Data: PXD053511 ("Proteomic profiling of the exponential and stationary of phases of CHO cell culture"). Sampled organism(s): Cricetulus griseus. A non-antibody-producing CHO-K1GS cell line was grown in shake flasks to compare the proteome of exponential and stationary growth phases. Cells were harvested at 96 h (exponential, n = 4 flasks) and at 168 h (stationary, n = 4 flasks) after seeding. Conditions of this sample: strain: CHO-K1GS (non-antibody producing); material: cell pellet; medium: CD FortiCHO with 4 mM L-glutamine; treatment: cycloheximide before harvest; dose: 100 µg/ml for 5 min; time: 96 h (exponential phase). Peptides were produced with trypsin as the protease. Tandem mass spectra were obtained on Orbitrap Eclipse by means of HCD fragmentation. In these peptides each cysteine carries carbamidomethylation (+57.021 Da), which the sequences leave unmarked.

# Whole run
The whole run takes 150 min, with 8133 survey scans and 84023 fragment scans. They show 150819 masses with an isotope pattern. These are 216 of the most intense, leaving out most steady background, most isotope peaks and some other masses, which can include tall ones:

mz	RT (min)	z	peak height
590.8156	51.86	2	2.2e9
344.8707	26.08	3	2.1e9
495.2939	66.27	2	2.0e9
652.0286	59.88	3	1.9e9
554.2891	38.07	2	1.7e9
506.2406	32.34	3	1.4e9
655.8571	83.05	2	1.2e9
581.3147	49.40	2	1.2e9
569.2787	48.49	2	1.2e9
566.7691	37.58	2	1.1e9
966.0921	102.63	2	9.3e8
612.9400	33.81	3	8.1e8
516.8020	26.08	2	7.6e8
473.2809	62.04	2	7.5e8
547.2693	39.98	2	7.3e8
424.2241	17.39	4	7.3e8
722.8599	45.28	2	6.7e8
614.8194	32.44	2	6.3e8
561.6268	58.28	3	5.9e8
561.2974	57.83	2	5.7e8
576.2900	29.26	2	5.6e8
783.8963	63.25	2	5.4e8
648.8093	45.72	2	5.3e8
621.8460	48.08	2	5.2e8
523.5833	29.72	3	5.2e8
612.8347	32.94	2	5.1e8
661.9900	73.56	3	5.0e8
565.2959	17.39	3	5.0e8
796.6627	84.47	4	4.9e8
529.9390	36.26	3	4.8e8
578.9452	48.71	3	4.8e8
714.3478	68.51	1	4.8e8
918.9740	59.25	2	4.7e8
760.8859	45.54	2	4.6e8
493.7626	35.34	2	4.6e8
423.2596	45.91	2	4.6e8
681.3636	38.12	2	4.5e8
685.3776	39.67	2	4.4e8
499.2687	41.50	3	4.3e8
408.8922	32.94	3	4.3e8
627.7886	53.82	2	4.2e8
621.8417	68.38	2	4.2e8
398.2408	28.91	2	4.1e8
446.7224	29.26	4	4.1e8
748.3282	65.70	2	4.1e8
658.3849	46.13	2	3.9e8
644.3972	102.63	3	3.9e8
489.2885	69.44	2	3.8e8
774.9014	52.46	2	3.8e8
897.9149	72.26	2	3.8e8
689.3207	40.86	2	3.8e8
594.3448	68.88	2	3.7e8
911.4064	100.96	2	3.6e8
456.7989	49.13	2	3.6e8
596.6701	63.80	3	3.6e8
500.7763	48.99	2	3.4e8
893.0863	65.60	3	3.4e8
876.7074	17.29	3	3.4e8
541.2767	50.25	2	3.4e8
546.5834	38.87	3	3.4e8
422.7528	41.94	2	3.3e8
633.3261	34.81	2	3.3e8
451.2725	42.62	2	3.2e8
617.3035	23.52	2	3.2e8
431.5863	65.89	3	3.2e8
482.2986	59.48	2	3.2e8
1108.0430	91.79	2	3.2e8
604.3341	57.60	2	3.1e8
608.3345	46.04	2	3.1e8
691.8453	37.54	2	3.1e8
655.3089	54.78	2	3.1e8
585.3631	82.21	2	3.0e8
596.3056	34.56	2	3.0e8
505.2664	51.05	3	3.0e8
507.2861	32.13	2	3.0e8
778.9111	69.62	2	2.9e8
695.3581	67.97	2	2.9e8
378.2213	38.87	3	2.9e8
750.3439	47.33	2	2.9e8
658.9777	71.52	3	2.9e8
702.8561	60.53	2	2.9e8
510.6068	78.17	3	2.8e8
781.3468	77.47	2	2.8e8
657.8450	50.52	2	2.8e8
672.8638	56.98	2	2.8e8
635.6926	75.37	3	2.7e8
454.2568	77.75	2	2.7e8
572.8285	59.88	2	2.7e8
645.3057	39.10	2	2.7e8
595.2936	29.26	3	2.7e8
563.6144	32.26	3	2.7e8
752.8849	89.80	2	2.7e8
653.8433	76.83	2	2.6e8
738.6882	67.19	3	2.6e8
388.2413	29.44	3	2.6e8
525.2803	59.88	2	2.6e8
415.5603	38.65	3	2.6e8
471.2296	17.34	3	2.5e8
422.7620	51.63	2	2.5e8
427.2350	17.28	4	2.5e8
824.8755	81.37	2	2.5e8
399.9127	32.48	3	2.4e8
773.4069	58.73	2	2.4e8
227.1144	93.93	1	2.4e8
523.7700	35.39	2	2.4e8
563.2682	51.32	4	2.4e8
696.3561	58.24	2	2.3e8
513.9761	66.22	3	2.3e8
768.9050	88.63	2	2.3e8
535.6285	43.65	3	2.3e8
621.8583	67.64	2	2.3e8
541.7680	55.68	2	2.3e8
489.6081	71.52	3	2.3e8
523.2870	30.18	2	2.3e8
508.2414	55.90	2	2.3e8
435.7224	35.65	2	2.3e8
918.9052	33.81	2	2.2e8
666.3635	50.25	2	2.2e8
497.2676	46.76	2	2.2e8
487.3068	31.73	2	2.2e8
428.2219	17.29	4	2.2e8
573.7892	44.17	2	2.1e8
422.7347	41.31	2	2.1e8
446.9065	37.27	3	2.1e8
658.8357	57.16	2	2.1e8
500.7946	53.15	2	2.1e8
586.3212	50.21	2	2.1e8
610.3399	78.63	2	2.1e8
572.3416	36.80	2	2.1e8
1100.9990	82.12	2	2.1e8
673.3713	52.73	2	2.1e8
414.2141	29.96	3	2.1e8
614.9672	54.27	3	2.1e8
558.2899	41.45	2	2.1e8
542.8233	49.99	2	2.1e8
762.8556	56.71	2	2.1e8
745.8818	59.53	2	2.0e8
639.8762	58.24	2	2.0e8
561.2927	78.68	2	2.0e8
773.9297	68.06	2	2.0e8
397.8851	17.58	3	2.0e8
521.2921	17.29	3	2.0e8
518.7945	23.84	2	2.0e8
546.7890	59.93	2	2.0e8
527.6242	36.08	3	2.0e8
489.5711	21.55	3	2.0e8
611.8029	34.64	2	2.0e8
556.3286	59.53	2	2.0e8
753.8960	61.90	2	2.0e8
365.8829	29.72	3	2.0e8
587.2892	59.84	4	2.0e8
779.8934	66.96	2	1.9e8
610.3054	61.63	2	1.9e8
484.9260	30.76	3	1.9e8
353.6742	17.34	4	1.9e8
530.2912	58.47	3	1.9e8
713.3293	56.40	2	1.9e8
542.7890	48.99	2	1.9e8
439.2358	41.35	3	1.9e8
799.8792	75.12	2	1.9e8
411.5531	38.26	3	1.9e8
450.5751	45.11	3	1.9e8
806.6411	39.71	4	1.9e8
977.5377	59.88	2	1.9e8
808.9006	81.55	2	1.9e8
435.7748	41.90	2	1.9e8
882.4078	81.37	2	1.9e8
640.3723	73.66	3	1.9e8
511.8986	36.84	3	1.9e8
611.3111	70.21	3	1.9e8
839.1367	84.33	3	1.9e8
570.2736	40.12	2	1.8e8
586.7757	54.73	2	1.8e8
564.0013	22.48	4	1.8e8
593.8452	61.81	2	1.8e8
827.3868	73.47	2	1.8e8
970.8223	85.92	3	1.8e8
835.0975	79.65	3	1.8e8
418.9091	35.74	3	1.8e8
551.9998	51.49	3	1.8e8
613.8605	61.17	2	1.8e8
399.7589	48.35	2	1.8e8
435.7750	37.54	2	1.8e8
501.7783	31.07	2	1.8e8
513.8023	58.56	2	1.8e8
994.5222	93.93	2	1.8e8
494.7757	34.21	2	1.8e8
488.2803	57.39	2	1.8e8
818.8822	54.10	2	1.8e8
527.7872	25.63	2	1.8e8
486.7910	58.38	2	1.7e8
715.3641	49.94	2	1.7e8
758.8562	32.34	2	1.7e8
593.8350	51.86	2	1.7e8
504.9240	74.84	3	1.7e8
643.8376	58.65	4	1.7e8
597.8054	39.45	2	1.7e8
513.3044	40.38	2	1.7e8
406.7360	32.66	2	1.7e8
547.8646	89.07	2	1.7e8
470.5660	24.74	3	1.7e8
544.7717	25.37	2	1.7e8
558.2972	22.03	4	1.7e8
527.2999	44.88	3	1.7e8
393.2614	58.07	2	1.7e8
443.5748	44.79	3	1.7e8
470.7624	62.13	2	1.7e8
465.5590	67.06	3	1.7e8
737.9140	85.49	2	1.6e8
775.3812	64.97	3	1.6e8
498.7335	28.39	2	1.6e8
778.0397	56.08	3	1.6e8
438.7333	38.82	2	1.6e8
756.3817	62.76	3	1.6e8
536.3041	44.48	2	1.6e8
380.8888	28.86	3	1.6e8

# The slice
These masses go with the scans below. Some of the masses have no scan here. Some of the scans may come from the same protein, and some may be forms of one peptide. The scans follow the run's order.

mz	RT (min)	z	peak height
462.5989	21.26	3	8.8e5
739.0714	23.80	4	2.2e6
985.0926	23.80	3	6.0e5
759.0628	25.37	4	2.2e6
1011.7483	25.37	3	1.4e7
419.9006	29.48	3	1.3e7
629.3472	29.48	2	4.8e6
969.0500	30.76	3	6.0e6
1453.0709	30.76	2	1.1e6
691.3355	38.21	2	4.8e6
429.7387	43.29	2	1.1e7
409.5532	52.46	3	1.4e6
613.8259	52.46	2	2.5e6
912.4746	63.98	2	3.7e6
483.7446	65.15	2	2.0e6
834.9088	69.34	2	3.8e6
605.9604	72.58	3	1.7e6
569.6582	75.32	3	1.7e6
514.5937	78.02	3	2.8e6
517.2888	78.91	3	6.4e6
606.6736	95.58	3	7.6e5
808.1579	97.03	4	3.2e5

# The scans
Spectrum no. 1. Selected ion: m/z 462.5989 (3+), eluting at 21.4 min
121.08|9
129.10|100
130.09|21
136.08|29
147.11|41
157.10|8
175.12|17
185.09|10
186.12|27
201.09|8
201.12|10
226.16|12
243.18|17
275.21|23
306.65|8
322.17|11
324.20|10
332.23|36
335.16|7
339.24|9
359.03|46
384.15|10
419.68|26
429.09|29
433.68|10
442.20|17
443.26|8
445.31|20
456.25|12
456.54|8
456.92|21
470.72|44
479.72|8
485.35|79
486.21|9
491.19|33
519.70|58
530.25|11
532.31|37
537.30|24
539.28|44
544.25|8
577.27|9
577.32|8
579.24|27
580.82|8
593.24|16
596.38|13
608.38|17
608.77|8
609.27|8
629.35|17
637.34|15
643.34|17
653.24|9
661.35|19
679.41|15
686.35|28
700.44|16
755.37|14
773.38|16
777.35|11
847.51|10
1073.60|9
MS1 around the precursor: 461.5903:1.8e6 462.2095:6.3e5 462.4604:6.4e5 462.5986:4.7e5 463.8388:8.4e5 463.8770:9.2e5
Fragment assignments: 147.11 (y1 +K); 275.21 (y2 +K); 485.35 (y4 +PL); 243.18 (y4²⁺); 700.44 (y6 +SQ); 847.51 (y7 +F); 1073.60 (y9 +PE); 537.30 (y9²⁺); 580.82 (y10²⁺ +S); 629.35 (y11²⁺ +P); 226.16 (b2 +KP); 157.10 (b3²⁺ +S); 539.28 (b5 +PE); 686.35 (b6 +F); 773.38 (b7 +S); 129.10 (y1-H2O); 130.09 (y1-NH3); 596.38 (y5-NH3); 755.37 (b7-H2O); 456.92 (prec-NH3³⁺); 339.24 (internal-PLK)
Ranking:
1. KPSPEFSQPLKK [0.99]
Further peaks fit a co-eluting peptide: M[+15.9949]KETAEAYLGKK (3+, m/z 462.24): 332.23 (y3); 445.31 (y4); 577.27 (b5); 608.38 (y5); 679.41 (y6); 777.35 (b7)

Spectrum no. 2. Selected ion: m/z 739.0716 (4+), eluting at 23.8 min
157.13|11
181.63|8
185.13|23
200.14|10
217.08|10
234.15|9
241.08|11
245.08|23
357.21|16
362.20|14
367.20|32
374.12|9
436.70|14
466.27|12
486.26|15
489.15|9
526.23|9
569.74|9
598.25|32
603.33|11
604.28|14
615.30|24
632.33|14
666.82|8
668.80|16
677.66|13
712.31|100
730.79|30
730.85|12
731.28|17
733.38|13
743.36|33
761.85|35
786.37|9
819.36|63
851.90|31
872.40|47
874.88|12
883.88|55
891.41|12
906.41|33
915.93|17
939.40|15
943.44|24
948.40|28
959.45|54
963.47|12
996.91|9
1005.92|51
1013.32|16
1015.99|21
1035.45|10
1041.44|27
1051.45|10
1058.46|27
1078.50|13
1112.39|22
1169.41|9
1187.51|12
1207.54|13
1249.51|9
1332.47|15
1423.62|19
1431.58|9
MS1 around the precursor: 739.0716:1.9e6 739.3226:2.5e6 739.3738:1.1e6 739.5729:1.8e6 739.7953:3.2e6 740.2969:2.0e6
Fragment assignments: 234.15 (y2 +SK); 362.20 (y4 +GA); 367.20 (y7²⁺ +NKE); 963.47 (y9 +TE); 1078.50 (y10 +D); 1207.54 (y11 +E); 604.28 (y11²⁺); 668.80 (y12²⁺ +E); 1423.62 (y13 +S); 712.31 (y13²⁺); 761.85 (y14²⁺ +V); 819.36 (y15²⁺ +D); 883.88 (y16²⁺ +E); 948.40 (y17²⁺ +E); 1005.92 (y18²⁺ +D); 1041.44 (y19²⁺ +A); 357.21 (b3 +KVE); 486.26 (b4 +E); 615.30 (b5 +E); 743.36 (b6 +Q); 872.40 (b7 +E); 436.70 (b7²⁺); 943.44 (b8 +A); 1058.46 (b9 +D); 1187.51 (b10 +E); 1431.58 (b12 +ED); 874.88 (y16-H2O²⁺); 939.40 (y17-H2O²⁺); 996.91 (y18-H2O²⁺); 217.08 (internal-SE); 245.08 (internal-DE); 374.12 (internal-DEE); 489.15 (internal-DEED)
Ranking:
1. KVEEEQEADEEDVSEEDTENKEGASK [0.99]

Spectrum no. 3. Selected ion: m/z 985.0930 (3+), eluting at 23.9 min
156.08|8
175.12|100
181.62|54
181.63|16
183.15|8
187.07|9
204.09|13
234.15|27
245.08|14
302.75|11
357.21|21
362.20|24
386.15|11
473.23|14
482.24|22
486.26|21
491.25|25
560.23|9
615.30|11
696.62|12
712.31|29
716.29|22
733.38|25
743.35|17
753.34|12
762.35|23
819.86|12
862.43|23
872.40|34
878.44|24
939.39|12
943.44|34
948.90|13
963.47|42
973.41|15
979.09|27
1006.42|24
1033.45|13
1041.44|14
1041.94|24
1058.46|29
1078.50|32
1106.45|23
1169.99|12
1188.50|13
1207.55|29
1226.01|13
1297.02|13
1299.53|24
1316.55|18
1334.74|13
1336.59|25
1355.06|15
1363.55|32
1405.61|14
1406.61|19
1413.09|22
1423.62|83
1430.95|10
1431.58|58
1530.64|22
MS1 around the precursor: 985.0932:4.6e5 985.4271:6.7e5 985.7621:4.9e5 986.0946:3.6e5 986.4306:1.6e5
The same neutral mass as scan 2, at another charge and at about the same time. Shared peaks include scan 2's y2, y4, y9, y10, y11, y13, y13²⁺ and y19²⁺.
Fragment assignments: 234.15 (y2 +SK); 362.20 (y4 +GA); 491.25 (y5 +E); 733.38 (y7 +NK); 862.43 (y8 +E); 963.47 (y9 +T); 482.24 (y9²⁺); 1078.50 (y10 +D); 1207.55 (y11 +E); 1336.59 (y12 +E); 1423.62 (y13 +S); 712.31 (y13²⁺); 1041.44 (y19²⁺); 1169.99 (y21²⁺ +QE); 1363.55 (y24²⁺ +EEE); 1413.09 (y25²⁺ +V); 357.21 (b3 +KVE); 486.26 (b4 +E); 615.30 (b5 +E); 743.35 (b6 +Q); 872.40 (b7 +E); 943.44 (b8 +A); 1058.46 (b9 +D); 1316.55 (b11 +EE); 1431.58 (b12 +D); 716.29 (b12²⁺); 1530.64 (b13 +V); 473.23 (y5-H2O); 1405.61 (y13-H2O); 753.34 (y14-NH3²⁺); 939.39 (y17-H2O²⁺); 1226.01 (y22-NH3²⁺); 1299.53 (b11-NH3); 979.09 (prec-H2O³⁺); 187.07 (internal-AD); 245.08 (internal-DE); 1041.94 (y19²⁺ M+1); 1406.61 (y13-H2O M+1)
Ranking:
1. KVEEEQEADEEDVSEEDTENKEGASK [0.99]

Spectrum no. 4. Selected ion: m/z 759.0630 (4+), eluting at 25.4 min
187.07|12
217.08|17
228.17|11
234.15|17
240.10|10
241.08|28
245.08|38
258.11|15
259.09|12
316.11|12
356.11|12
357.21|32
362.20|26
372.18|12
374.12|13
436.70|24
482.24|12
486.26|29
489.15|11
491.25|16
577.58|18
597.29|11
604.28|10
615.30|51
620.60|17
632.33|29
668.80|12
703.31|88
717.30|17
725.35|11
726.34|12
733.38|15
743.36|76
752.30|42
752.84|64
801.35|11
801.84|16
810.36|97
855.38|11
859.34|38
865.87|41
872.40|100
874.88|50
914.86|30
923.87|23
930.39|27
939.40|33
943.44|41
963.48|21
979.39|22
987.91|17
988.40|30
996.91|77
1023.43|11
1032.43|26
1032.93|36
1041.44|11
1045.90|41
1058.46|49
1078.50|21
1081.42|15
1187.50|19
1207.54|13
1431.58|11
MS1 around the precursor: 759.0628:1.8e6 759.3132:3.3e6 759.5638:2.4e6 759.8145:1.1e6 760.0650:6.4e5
Compared with scan 2, the neutral mass is about 79.97 Da heavier. Recurring here: that scan's b12, y2, y4, y9, y10, y11, y11²⁺ and y12²⁺. Shifted by that mass, divided by the ion's charge: scan 2's y13²⁺ to 752.30, y15²⁺ to 859.34, y16²⁺ to 923.87, y18²⁺ to 1045.90, y19²⁺ to 1081.42.
Fragment assignments: 234.15 (y2 +SK); 362.20 (y4 +GA); 491.25 (y5 +E); 733.38 (y7 +NK); 963.48 (y9 +TE); 482.24 (y9²⁺); 1078.50 (y10 +D); 1207.54 (y11 +E); 604.28 (y11²⁺); 668.80 (y12²⁺ +E); 752.30 (y13²⁺ +S[+79.9663]); 859.34 (y15²⁺ +DV); 923.87 (y16²⁺ +E); 1045.90 (y18²⁺ +DE); 1081.42 (y19²⁺ +A); 228.17 (b2 +KV); 357.21 (b3 +E); 486.26 (b4 +E); 615.30 (b5 +E); 743.36 (b6 +Q); 372.18 (b6²⁺); 872.40 (b7 +E); 436.70 (b7²⁺); 943.44 (b8 +A); 1058.46 (b9 +D); 1187.50 (b10 +E); 1431.58 (b12 +ED); 703.31 (y13-H3PO4²⁺); 752.84 (y14-H3PO4²⁺); 810.36 (y15-H3PO4²⁺); 874.88 (y16-H3PO4²⁺); 914.86 (y16-H2O²⁺); 939.40 (y17-H3PO4²⁺); 979.39 (y17-H2O²⁺); 996.91 (y18-H3PO4²⁺); 1032.43 (y19-H3PO4²⁺); 597.29 (b5-H2O); 725.35 (b6-H2O); 726.34 (b6-NH3); 855.38 (b7-NH3); 1041.44 (b9-NH3); 187.07 (internal-AD); 217.08 (internal-DT); 240.10 (internal-EQ-H2O); 241.08 (internal-EE-H2O); 245.08 (internal-DE); 258.11 (internal-EQ); 259.09 (internal-EE); 316.11 (internal-EAD); 356.11 (internal-DEE-H2O); 374.12 (internal-DEE); 489.15 (internal-DEED); 1032.93 (y19-H3PO4²⁺ M+1)
Ranking:
1. KVEEEQEADEEDVS[+79.9663]EEDTENKEGASK [0.99]

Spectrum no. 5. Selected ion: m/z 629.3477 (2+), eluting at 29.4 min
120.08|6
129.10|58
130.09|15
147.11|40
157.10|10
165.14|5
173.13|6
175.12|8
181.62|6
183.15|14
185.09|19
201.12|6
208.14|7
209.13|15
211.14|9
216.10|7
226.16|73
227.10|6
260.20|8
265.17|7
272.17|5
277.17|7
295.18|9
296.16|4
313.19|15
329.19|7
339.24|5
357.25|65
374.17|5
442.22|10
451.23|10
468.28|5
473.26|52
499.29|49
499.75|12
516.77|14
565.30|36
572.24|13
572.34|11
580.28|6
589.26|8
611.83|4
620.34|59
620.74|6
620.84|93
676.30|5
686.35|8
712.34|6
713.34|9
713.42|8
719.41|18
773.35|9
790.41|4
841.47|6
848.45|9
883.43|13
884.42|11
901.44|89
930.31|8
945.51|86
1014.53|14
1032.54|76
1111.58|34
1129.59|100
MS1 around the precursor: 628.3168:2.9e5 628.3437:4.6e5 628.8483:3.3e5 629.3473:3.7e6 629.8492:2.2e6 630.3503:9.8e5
Against scan 1, the neutral mass is about 128.09 Da lighter. The peaks in common include scan 1's b2, b6 and y1. Moved by the same mass, divided by the ion's charge: scan 1's y4 to 357.25 (y3 here), y6 to 572.34 (y5 here), y7 to 719.41 (y6 here), y9 to 945.51 (y8 here), y9²⁺ to 473.26 (y8²⁺ here).
Fragment assignments: 147.11 (y1 +K); 260.20 (y2 +L); 357.25 (y3 +P); 572.34 (y5 +SQ); 719.41 (y6 +F); 848.45 (y7 +E); 945.51 (y8 +P); 473.26 (y8²⁺); 1032.54 (y9 +S); 516.77 (y9²⁺); 1129.59 (y10 +P); 565.30 (y10²⁺); 226.16 (b2 +KP); 313.19 (b3 +S); 686.35 (b6 +PEF); 901.44 (b8 +SQ); 451.23 (b8²⁺); 499.75 (b9²⁺ +P); 1111.58 (b10 +L); 129.10 (y1-H2O); 130.09 (y1-NH3); 339.24 (y3-H2O); 468.28 (y4-NH3); 1014.53 (y9-H2O); 208.14 (b2-H2O); 209.13 (b2-NH3); 295.18 (b3-H2O); 296.16 (b3-NH3); 883.43 (b8-H2O); 884.42 (b8-NH3); 442.22 (b8-H2O²⁺); 620.34 (prec-H2O²⁺); 620.84 (prec-NH3²⁺); 157.10 (internal-PS-CO); 183.15 (internal-PL-CO); 185.09 (internal-PS); 211.14 (internal-PL); 216.10 (internal-SQ); 227.10 (internal-PE); 374.17 (internal-PEF); 589.26 (internal-PEFSQ); 120.08 (Imm-F)
Ranking:
1. KPSPEFSQPLK [0.99]

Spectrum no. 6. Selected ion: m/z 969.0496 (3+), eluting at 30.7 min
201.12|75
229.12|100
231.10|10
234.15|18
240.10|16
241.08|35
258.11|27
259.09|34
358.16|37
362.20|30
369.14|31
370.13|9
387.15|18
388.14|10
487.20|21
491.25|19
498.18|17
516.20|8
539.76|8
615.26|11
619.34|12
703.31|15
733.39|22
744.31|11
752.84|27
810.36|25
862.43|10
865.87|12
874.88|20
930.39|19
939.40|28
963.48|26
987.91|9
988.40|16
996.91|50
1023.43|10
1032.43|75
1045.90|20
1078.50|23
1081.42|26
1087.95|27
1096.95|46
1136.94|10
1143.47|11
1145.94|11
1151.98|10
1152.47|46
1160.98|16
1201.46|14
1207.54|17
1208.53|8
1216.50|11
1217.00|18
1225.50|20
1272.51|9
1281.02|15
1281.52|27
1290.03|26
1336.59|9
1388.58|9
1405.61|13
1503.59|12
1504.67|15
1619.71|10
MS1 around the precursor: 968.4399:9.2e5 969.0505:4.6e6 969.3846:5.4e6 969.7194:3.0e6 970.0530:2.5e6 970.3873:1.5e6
Compared with scan 4, this peptide measures about 128.10 Da lighter. Shared peaks include that scan's y4, y5, y7, y9, y10, y11, y18²⁺ and y19²⁺. Moved by the same mass: scan 4's b3 to 229.12 (b2 here), b4 to 358.16 (b3 here), b5 to 487.20 (b4 here), b6 to 615.26 (b5 here), b7 to 744.31 (b6 here).
Fragment assignments: 234.15 (y2 +SK); 362.20 (y4 +GA); 491.25 (y5 +E); 619.34 (y6 +K); 733.39 (y7 +N); 862.43 (y8 +E); 963.48 (y9 +T); 1078.50 (y10 +D); 539.76 (y10²⁺); 1207.54 (y11 +E); 1336.59 (y12 +E); 1503.59 (y13 +S[+79.9663]); 1045.90 (y18²⁺); 1081.42 (y19²⁺ +A); 1145.94 (y20²⁺ +E); 229.12 (b2 +VE); 358.16 (b3 +E); 487.20 (b4 +E); 615.26 (b5 +Q); 744.31 (b6 +E); 1405.61 (y13-H3PO4); 703.31 (y13-H3PO4²⁺); 752.84 (y14-H3PO4²⁺); 1619.71 (y15-H3PO4); 810.36 (y15-H3PO4²⁺); 874.88 (y16-H3PO4²⁺); 939.40 (y17-H3PO4²⁺); 996.91 (y18-H3PO4²⁺); 1032.43 (y19-H3PO4²⁺); 1096.95 (y20-H3PO4²⁺); 1136.94 (y20-H2O²⁺); 1160.98 (y21-H3PO4²⁺); 1201.46 (y21-NH3²⁺); 1225.50 (y22-H3PO4²⁺); 1290.03 (y23-H3PO4²⁺); 201.12 (a2); 231.10 (internal-TE); 240.10 (internal-EQ-H2O); 241.08 (internal-EE-H2O); 258.11 (internal-EQ); 259.09 (internal-EE); 369.14 (internal-EEQ-H2O); 370.13 (internal-EEE-H2O); 387.15 (internal-EEQ); 388.14 (internal-EEE); 516.20 (internal-EEEQ)
Ranking:
1. VEEEQEADEEDVS[+79.9663]EEDTENKEGASK [0.99]

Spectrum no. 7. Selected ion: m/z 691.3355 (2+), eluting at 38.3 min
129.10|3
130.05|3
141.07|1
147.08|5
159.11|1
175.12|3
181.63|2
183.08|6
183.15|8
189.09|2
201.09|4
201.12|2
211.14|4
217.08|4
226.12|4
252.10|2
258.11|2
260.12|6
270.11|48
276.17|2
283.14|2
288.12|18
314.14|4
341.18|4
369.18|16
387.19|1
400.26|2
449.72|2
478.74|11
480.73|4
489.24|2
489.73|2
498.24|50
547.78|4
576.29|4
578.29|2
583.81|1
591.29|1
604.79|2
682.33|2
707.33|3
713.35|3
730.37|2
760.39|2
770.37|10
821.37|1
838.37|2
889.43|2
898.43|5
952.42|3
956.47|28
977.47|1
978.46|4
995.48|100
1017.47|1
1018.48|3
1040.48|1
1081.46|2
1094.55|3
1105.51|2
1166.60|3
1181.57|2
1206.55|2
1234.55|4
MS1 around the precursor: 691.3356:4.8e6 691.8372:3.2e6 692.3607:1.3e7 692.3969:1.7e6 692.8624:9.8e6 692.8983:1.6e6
Fragment assignments: 175.12 (y1 +R); 276.17 (y2 +T); 576.29 (y4 +NW); 713.35 (y5 +H); 770.37 (y6 +G); 898.43 (y7 +Q); 449.72 (y7²⁺); 995.48 (y8 +P); 498.24 (y8²⁺); 1094.55 (y9 +V); 547.78 (y9²⁺); 1181.57 (y10 +S); 591.29 (y10²⁺); 130.05 (b1 +[+42.0106]-S); 201.09 (b2 +A); 288.12 (b3 +S); 387.19 (b4 +V); 977.47 (y8-H2O); 978.46 (y8-NH3); 489.24 (y8-H2O²⁺); 489.73 (y8-NH3²⁺); 183.08 (b2-H2O); 270.11 (b3-H2O); 369.18 (b4-H2O); 260.12 (a3); 682.33 (prec-H2O²⁺); 226.12 (internal-PQ); 283.14 (internal-PQG)
Ranking:
1. [+42.0106]-SASVPQGHNWTR [0.99]

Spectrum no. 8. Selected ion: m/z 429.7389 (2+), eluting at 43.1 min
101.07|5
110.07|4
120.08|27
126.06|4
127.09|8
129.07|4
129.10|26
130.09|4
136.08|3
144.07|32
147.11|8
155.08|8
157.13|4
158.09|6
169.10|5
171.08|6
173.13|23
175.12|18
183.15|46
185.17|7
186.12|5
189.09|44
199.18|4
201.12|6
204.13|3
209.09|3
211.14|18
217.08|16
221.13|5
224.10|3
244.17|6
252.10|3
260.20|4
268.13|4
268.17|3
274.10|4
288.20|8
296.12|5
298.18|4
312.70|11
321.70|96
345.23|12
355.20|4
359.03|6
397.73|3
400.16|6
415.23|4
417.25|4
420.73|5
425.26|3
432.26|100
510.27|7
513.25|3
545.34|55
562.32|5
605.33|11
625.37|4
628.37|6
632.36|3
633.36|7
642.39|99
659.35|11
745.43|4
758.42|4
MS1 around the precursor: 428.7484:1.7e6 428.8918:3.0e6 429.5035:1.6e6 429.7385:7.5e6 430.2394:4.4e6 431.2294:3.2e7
Fragment assignments: 175.12 (y1 +R); 288.20 (y2 +I); 345.23 (y3 +G); 432.26 (y4 +S); 545.34 (y5 +L); 642.39 (y6 +P); 321.70 (y6²⁺); 217.08 (b2 +DT); 158.09 (y1-NH3); 415.23 (y4-NH3); 625.37 (y6-NH3); 312.70 (y6-H2O²⁺); 296.12 (b3-H2O); 189.09 (a2); 420.73 (prec-H2O²⁺); 173.13 (internal-LS-CO); 183.15 (internal-PL-CO); 201.12 (internal-LS); 211.14 (internal-PL); 298.18 (internal-PLS)
Ranking:
1. DTPLSGIR [0.99]
Further peaks fit a co-eluting peptide: GPISDALAHHLR (3+, m/z 429.57): 155.08 (b2); 268.17 (b3); 355.20 (b4); 425.26 (y3); 562.32 (y4); 633.36 (y5)

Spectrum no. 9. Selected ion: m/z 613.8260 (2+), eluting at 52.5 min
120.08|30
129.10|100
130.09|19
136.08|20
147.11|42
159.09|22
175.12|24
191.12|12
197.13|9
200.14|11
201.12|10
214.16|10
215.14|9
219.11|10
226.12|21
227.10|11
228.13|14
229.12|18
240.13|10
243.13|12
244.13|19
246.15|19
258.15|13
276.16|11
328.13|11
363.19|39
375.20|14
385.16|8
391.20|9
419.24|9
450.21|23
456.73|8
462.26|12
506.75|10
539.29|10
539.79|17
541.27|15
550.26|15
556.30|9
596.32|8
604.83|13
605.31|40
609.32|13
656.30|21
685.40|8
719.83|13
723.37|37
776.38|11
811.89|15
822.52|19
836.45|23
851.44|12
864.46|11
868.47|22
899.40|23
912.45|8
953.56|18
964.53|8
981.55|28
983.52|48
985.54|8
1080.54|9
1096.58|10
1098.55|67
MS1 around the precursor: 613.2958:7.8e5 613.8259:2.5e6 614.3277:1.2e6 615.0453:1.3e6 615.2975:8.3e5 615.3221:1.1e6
Fragment assignments: 147.11 (y1 +K); 276.16 (y2 +E); 363.19 (y3 +S); 462.26 (y4 +V); 609.32 (y5 +F); 723.37 (y6 +N); 836.45 (y7 +I); 983.52 (y8 +F); 1098.55 (y9 +D); 244.13 (b2 +KD); 391.20 (b3 +F); 864.46 (b7); 1080.54 (b9 +SE); 129.10 (y1-H2O); 130.09 (y1-NH3); 258.15 (y2-H2O); 226.12 (b2-H2O); 227.10 (b2-NH3); 604.83 (prec-H2O²⁺); 605.31 (prec-NH3²⁺); 200.14 (internal-IN-CO); 228.13 (internal-IN); 375.20 (internal-FIN); 120.08 (Imm-F)
Ranking:
1. KDFINFVSEK [0.99]

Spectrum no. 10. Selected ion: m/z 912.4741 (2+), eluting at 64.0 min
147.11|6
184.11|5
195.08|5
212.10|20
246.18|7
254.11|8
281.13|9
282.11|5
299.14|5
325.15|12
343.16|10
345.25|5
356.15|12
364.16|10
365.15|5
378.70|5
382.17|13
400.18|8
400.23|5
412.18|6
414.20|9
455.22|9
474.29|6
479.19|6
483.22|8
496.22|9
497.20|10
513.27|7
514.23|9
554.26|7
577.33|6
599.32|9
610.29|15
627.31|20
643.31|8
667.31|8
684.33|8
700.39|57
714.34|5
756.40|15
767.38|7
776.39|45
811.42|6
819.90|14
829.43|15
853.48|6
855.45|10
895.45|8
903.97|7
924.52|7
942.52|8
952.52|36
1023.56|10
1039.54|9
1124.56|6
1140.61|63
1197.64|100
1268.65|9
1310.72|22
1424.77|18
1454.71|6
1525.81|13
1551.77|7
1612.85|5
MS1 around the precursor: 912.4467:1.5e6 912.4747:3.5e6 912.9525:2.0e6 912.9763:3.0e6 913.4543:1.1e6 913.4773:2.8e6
Fragment assignments: 147.11 (y1 +K); 246.18 (y2 +V); 345.25 (y3 +V); 474.29 (y4 +E); 700.39 (y6 +PE); 829.43 (y7 +E); 942.52 (y8 +L); 1140.61 (y10 +PT); 1197.64 (y11 +G); 599.32 (y11²⁺); 1310.72 (y12 +L); 1424.77 (y13 +N); 1525.81 (y14 +T); 1612.85 (y15 +S); 855.45 (y16²⁺ +P); 212.10 (b2 +NP); 299.14 (b3 +S); 400.18 (b4 +T); 514.23 (b5 +N); 627.31 (b6 +L); 684.33 (b7 +G); 1124.56 (b11); 811.42 (y7-H2O); 195.08 (b2-NH3); 281.13 (b3-H2O); 282.11 (b3-NH3); 382.17 (b4-H2O); 496.22 (b5-H2O); 497.20 (b5-NH3); 610.29 (b6-NH3); 667.31 (b7-NH3); 184.11 (a2); 903.97 (prec-NH3²⁺); 356.15 (internal-EPE); 455.22 (internal-PEEV); 513.27 (internal-PSTNL)
Ranking:
1. NPSTNLGPTLEPEEVVK [0.99]
Further peaks fit a co-eluting peptide: SVSPGEQTDAYLTLTSR (2+, m/z 912.95): 577.33 (y5); 853.48 (y7); 924.52 (y8); 1039.54 (y9); 1268.65 (y11); 1454.71 (y13); 1551.77 (y14)

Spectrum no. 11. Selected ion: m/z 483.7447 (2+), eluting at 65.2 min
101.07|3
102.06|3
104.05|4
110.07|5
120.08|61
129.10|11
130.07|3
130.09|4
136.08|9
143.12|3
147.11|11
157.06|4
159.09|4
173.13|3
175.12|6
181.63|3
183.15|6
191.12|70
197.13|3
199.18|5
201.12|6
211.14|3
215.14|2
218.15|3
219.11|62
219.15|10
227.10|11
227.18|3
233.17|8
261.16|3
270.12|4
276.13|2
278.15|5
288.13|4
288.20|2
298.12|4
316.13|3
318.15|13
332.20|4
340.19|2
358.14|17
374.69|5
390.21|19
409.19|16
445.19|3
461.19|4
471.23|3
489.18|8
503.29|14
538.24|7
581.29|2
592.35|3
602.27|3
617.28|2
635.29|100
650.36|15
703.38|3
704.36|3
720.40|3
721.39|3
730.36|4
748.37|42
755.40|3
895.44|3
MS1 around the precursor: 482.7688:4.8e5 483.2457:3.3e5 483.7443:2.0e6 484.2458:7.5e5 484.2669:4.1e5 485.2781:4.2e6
Fragment assignments: 147.11 (y1 +K); 278.15 (y2 +M); 409.19 (y3 +M); 538.24 (y4 +E); 635.29 (y5 +P); 318.15 (y5²⁺); 748.37 (y6 +L); 374.69 (y6²⁺); 895.44 (y7 +F); 219.11 (b2 +AF); 332.20 (b3 +L); 129.10 (y1-H2O); 130.09 (y1-NH3); 617.28 (y5-H2O); 730.36 (y6-H2O); 191.12 (a2); 183.15 (internal-LP-CO); 211.14 (internal-LP); 227.10 (internal-PE); 233.17 (internal-FL-CO); 261.16 (internal-FL); 340.19 (internal-LPE); 358.14 (internal-PEM); 471.23 (internal-LPEM); 489.18 (internal-PEMM); 102.06 (Imm-E); 104.05 (Imm-M); 120.08 (Imm-F)
Ranking:
1. AFLPEMMK [0.99]

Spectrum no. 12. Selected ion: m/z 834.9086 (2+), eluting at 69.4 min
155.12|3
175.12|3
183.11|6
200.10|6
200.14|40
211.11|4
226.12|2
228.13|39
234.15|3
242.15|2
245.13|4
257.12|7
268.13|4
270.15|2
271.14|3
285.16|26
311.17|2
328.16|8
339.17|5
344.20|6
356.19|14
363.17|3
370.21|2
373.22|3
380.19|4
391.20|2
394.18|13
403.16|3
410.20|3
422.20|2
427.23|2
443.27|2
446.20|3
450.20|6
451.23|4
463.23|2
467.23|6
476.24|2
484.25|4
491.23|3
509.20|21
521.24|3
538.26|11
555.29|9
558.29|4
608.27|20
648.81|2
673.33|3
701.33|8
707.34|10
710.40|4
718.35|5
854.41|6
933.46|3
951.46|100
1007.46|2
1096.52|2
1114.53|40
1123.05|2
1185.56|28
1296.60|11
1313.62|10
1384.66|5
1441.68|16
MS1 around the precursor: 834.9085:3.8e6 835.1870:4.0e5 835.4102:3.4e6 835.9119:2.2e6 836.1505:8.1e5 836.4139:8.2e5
Fragment assignments: 234.15 (y2 +SK); 394.18 (y3 +C); 509.20 (y4 +D); 608.27 (y5 +V); 707.34 (y6 +V); 854.41 (y7 +F); 951.46 (y8 +P); 476.24 (y8²⁺); 1114.53 (y9 +Y); 1185.56 (y10 +A); 1313.62 (y11 +Q); 1384.66 (y12 +A); 1441.68 (y13 +G); 228.13 (b2 +NL); 285.16 (b3 +G); 356.19 (b4 +A); 484.25 (b5 +Q); 555.29 (b6 +A); 718.35 (b7 +Y); 933.46 (y8-H2O); 1096.52 (y9-H2O); 1296.60 (y11-NH3); 211.11 (b2-NH3); 268.13 (b3-NH3); 339.17 (b4-NH3); 467.23 (b5-NH3); 538.26 (b6-NH3); 701.33 (b7-NH3); 200.14 (a2); 200.10 (internal-AQ); 242.15 (internal-LGA); 245.13 (internal-PF); 257.12 (internal-GAQ); 271.14 (internal-AQA); 328.16 (internal-GAQA); 344.20 (internal-PFV); 363.17 (internal-QAY); 370.21 (internal-LGAQ); 443.27 (internal-PFVV); 558.29 (internal-PFVVD)
Ranking:
1. NLGAQAYPFVVDCSK [0.99]

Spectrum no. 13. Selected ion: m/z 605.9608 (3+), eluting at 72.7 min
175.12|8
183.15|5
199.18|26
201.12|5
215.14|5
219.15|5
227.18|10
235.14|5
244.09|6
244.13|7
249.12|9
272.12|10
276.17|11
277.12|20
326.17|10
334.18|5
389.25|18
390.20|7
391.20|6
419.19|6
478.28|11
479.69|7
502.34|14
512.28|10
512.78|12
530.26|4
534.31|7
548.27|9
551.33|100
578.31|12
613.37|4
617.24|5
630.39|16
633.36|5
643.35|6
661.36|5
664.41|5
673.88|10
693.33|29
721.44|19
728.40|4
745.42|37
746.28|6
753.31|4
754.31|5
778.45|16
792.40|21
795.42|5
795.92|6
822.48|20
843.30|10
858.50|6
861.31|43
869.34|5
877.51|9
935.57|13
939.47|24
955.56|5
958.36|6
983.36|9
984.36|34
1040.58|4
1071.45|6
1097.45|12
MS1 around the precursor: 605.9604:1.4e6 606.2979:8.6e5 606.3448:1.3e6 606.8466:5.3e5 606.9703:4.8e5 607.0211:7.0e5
Fragment assignments: 175.12 (y1 +R); 276.17 (y2 +T); 389.25 (y3 +I); 502.34 (y4 +L); 630.39 (y5 +Q); 745.42 (y6 +D); 858.50 (y7 +L); 955.56 (y8 +P); 478.28 (y8²⁺); 244.13 (b2 +KD); 617.24 (b5 +DEE); 746.28 (b6 +E); 861.31 (b7 +D); 958.36 (b8 +P); 479.69 (b8²⁺); 1071.45 (b9 +L); 613.37 (y5-NH3); 728.40 (y6-NH3); 843.30 (b7-H2O); 326.17 (internal-DPL)
Ranking:
1. KDDEEEDPLDQLITR [0.99]

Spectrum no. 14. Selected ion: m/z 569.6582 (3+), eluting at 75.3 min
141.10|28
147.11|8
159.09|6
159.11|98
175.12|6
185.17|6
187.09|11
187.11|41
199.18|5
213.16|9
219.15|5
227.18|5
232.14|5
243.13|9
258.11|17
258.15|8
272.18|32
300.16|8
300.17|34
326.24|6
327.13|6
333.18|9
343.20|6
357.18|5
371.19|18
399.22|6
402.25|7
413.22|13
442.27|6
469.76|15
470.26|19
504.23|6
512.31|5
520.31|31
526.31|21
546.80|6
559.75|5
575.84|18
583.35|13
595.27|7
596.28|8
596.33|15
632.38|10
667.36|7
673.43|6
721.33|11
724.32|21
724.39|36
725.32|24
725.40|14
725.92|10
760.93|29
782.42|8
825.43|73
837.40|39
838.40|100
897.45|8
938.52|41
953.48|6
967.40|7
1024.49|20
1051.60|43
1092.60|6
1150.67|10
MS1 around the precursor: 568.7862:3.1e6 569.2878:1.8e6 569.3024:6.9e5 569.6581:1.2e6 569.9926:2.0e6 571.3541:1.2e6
Fragment assignments: 175.12 (y1 +R); 232.14 (y2 +G); 402.25 (y4 +GI); 596.33 (y6 +GH); 667.36 (y7 +A); 724.39 (y8 +G); 825.43 (y9 +T); 413.22 (y9²⁺); 938.52 (y10 +I); 469.76 (y10²⁺); 1051.60 (y11 +L); 526.31 (y11²⁺); 1150.67 (y12 +V); 575.84 (y12²⁺); 632.38 (y13²⁺ +L); 760.93 (y16²⁺ +AGE); 187.11 (b2 +SV); 258.15 (b3 +A); 159.11 (a2); 185.17 (internal-LV-CO); 199.18 (internal-LI-CO); 213.16 (internal-LV); 227.18 (internal-LI); 243.13 (internal-EL); 258.11 (internal-AGE); 300.16 (internal-GEL); 326.24 (internal-LVL); 343.20 (internal-ITGA); 357.18 (internal-VAGE); 371.19 (internal-AGEL); 399.22 (internal-GELV)
Ranking:
1. SVAGELVLITGAGHGIGR [0.99]
Further peaks fit a co-eluting peptide: LWIEFDGEK (2+, m/z 568.79): 147.11 (y1); 300.17 (b2); 333.18 (y3); 595.27 (y5); 724.32 (y6); 837.40 (y7)

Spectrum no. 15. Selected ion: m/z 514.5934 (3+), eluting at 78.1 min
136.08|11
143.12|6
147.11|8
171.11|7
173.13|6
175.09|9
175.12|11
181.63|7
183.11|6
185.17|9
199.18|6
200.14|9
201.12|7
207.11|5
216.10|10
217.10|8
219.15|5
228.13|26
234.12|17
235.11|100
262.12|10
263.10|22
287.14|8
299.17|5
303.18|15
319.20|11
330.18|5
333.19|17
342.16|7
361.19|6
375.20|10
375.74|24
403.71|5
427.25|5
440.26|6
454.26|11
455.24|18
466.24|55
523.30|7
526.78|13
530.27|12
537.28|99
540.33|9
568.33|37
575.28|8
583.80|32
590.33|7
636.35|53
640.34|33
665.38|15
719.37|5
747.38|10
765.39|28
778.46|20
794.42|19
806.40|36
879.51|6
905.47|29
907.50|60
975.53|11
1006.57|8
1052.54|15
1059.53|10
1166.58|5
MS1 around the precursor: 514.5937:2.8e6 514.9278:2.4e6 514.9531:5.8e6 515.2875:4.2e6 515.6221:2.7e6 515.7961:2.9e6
Fragment assignments: 147.11 (y1 +K); 333.19 (y2 +W); 590.33 (y4 +KE); 719.37 (y5 +E); 806.40 (y6 +S); 403.71 (y6²⁺); 905.47 (y7 +V); 1052.54 (y8 +F); 526.78 (y8²⁺); 1166.58 (y9 +N); 583.80 (y9²⁺); 640.34 (y10²⁺ +I); 263.10 (b2 +DF); 575.28 (y9-NH3²⁺); 235.11 (a2); 361.19 (internal-NFV); 375.20 (internal-FIN)
Ranking:
1. DFINFVSEKEWK [0.99]
Further peaks fit a co-eluting peptide: LGFHLPLEVAYQR (3+, m/z 514.95): 171.11 (b2); 175.12 (y1); 303.18 (y2); 455.24 (b4); 466.24 (y3); 537.28 (y4); 568.33 (b5); 636.35 (y5); 665.38 (b6); 765.39 (y6); 778.46 (b7); 907.50 (b8); 975.53 (y8); 1006.57 (b9)

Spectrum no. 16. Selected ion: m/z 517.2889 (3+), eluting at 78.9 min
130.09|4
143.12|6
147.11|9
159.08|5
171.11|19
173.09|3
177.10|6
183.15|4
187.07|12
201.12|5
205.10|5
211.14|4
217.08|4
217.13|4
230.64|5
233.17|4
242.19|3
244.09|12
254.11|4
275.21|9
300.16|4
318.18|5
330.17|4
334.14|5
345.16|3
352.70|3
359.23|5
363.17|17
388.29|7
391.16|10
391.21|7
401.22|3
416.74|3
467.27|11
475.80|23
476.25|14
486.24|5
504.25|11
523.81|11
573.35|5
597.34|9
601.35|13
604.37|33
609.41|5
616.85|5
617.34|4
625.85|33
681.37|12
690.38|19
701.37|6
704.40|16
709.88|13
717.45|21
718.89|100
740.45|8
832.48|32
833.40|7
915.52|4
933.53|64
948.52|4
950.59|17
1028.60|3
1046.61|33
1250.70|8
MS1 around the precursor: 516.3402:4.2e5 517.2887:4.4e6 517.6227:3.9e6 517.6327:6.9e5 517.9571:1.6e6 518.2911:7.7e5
Fragment assignments: 147.11 (y1 +K); 275.21 (y2 +K); 388.29 (y3 +L); 604.37 (y5 +SE); 717.45 (y6 +L); 359.23 (y6²⁺); 832.48 (y7 +D); 416.74 (y7²⁺); 933.53 (y8 +T); 467.27 (y8²⁺); 1046.61 (y9 +L); 523.81 (y9²⁺); 597.34 (y10²⁺ +F); 1250.70 (y11 +G); 625.85 (y11²⁺); 690.38 (y12²⁺ +E); 718.89 (y13²⁺ +G); 171.11 (b2 +IG); 300.16 (b3 +E); 504.25 (b5 +GF); 833.40 (b8 +LTD); 130.09 (y1-NH3); 915.52 (y8-H2O); 1028.60 (y9-H2O); 616.85 (y11-H2O²⁺); 681.37 (y12-H2O²⁺); 709.88 (y13-H2O²⁺); 486.24 (b5-H2O); 143.12 (a2); 476.25 (a5); 159.08 (internal-GE-CO); 177.10 (internal-GF-CO); 187.07 (internal-GE); 201.12 (internal-LS); 205.10 (internal-GF); 217.08 (internal-TD); 242.19 (internal-LK); 244.09 (internal-GEG); 318.18 (internal-GFL); 330.17 (internal-LTD); 334.14 (internal-EGF); 391.16 (internal-GEGF)
Ranking:
1. IGEGFLTDLSELKK [0.99]

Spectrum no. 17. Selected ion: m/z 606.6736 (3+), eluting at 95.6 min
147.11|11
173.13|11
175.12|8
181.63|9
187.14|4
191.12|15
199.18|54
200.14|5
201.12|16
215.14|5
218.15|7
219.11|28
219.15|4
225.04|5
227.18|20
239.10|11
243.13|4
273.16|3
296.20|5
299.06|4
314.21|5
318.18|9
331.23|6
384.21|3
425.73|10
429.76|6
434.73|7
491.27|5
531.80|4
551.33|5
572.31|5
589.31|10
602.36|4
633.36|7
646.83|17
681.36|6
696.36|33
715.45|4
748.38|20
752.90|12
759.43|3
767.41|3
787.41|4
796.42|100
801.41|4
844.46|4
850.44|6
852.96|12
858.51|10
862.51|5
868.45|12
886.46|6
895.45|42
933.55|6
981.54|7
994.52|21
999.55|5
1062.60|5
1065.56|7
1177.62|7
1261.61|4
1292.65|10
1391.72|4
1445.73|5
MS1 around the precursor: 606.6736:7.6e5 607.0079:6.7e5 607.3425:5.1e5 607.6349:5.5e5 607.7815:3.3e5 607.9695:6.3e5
Fragment assignments: 147.11 (y1 +K); 218.15 (y2 +A); 331.23 (y3 +I); 602.36 (y5 +RD); 715.45 (y6 +I); 862.51 (y7 +F); 933.55 (y8 +A); 1062.60 (y9 +E); 531.80 (y9²⁺); 1177.62 (y10 +D); 589.31 (y10²⁺); 1292.65 (y11 +D); 646.83 (y11²⁺); 1391.72 (y12 +V); 696.36 (y12²⁺); 752.90 (y13²⁺ +L); 796.42 (y14²⁺ +S); 852.96 (y15²⁺ +L); 227.18 (b2 +LL); 314.21 (b3 +S); 200.14 (y2-H2O); 201.12 (y2-NH3); 787.41 (y14-H2O²⁺); 296.20 (b3-H2O); 199.18 (a2); 191.12 (internal-AF-CO); 219.11 (internal-AF)
Ranking:
1. LLSLVDDEAFIRDIAK [0.99]

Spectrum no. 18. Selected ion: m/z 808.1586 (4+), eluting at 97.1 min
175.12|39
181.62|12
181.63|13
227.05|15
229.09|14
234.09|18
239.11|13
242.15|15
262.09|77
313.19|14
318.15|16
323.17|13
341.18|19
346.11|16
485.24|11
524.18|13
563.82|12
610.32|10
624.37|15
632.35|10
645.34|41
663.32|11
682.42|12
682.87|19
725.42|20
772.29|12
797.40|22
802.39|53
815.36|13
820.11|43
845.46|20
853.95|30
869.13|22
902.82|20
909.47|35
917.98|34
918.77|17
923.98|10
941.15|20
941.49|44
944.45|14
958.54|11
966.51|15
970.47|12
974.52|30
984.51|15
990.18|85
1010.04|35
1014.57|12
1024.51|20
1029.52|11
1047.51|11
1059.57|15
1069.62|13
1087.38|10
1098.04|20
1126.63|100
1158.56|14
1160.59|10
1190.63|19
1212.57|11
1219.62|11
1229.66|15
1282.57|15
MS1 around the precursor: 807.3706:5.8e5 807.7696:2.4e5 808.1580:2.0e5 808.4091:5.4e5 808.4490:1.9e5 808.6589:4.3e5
Fragment assignments: 175.12 (y1 +R); 645.34 (y5); 323.17 (y5²⁺); 845.46 (y7 +SI); 958.54 (y8 +L); 1126.63 (y10 +PA); 563.82 (y10²⁺); 632.35 (y11²⁺ +H); 682.87 (y12²⁺ +T); 797.40 (y14²⁺ +ND); 853.95 (y15²⁺ +L); 917.98 (y16²⁺ +Q); 974.52 (y17²⁺ +I); 1010.04 (y18²⁺ +A); 1059.57 (y19²⁺ +V); 1229.66 (y22²⁺ +PDK); 820.11 (y22³⁺); 869.13 (y23³⁺ +F); 902.82 (y24³⁺ +T); 941.15 (y25³⁺ +D); 990.18 (y26³⁺ +F); 262.09 (b2 +TC); 524.18 (b4 +FD); 772.29 (b6 +TF); 909.47 (y16-NH3²⁺); 234.09 (a2); 239.11 (internal-TH); 242.15 (internal-IQ); 313.19 (internal-AIQ); 341.18 (internal-PDK); 624.37 (internal-PDKVAI); 941.49 (y25³⁺ M+1)
Ranking:
1. TCFDTFPDKVAIQLNDTHPALSIPELMR [0.99]

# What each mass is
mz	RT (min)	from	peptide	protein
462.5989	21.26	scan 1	KPSPEFSQPLKK	Tmx1
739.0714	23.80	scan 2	KVEEEQEADEEDVSEEDTENKEGASK	Tmx1
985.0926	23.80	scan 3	KVEEEQEADEEDVSEEDTENKEGASK	Tmx1
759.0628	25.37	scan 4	KVEEEQEADEEDVS[+79.9663]EEDTENKEGASK	Tmx1
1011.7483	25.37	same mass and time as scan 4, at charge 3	KVEEEQEADEEDVS[+79.9663]EEDTENKEGASK	Tmx1
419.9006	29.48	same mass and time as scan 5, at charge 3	KPSPEFSQPLK	Tmx1
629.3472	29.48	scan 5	KPSPEFSQPLK	Tmx1
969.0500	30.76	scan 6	VEEEQEADEEDVS[+79.9663]EEDTENKEGASK	Tmx1
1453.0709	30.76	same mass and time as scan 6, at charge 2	VEEEQEADEEDVS[+79.9663]EEDTENKEGASK	Tmx1
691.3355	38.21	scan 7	[+42.0106]-SASVPQGHNWTR	Coiled-coil-helix-coiled-coil-helix domain-containing protein 8 (G3I9W4)
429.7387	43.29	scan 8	DTPLSGIR	Tmx1
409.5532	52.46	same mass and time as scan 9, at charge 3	KDFINFVSEK	Tmx1
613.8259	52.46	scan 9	KDFINFVSEK	Tmx1
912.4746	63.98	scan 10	NPSTNLGPTLEPEEVVK	Hsd17b11
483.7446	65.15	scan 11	AFLPEMMK	Hsd17b11
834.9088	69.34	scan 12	NLGAQAYPFVVDCSK	Hsd17b11
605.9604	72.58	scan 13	KDDEEEDPLDQLITR	Coiled-coil-helix-coiled-coil-helix domain-containing protein 8 (G3I9W4)
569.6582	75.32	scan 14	SVAGELVLITGAGHGIGR	Hsd17b11
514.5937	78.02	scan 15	DFINFVSEKEWK	Tmx1
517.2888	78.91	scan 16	IGEGFLTDLSELKK	Pygb
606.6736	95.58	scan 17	LLSLVDDEAFIRDIAK	Pygb
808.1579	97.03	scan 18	TCFDTFPDKVAIQLNDTHPALSIPELMR	Pygb

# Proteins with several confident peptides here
- Scans 1, 2, 3, 4, 5, 6, 8, 9 and 15: 7 peptides of Thioredoxin-related transmembrane protein 1 (Tmx1, G3ILB1). These scans cover residues 121-133 and 221-265 of its 278 residues.
- Scans 7 and 13: 2 peptides of Coiled-coil-helix-coiled-coil-helix domain-containing protein 8 (LOC100759549, G3I9W4). These scans cover residues 2-13 and 17-31 of its 87 residues.
- Scans 10, 11, 12 and 14: 4 peptides of Estradiol 17-beta-dehydrogenase 11 (Hsd17b11, A0A3L7INX4). These scans cover residues 33-50, 82-96, 154-161 and 228-244 of its 298 residues.
- Scans 16, 17 and 18: 3 peptides of Alpha-1,4 glucan phosphorylase (Pygb, A0A3L7HE11). These scans cover residues 325-352 and 508-537 of its 843 residues.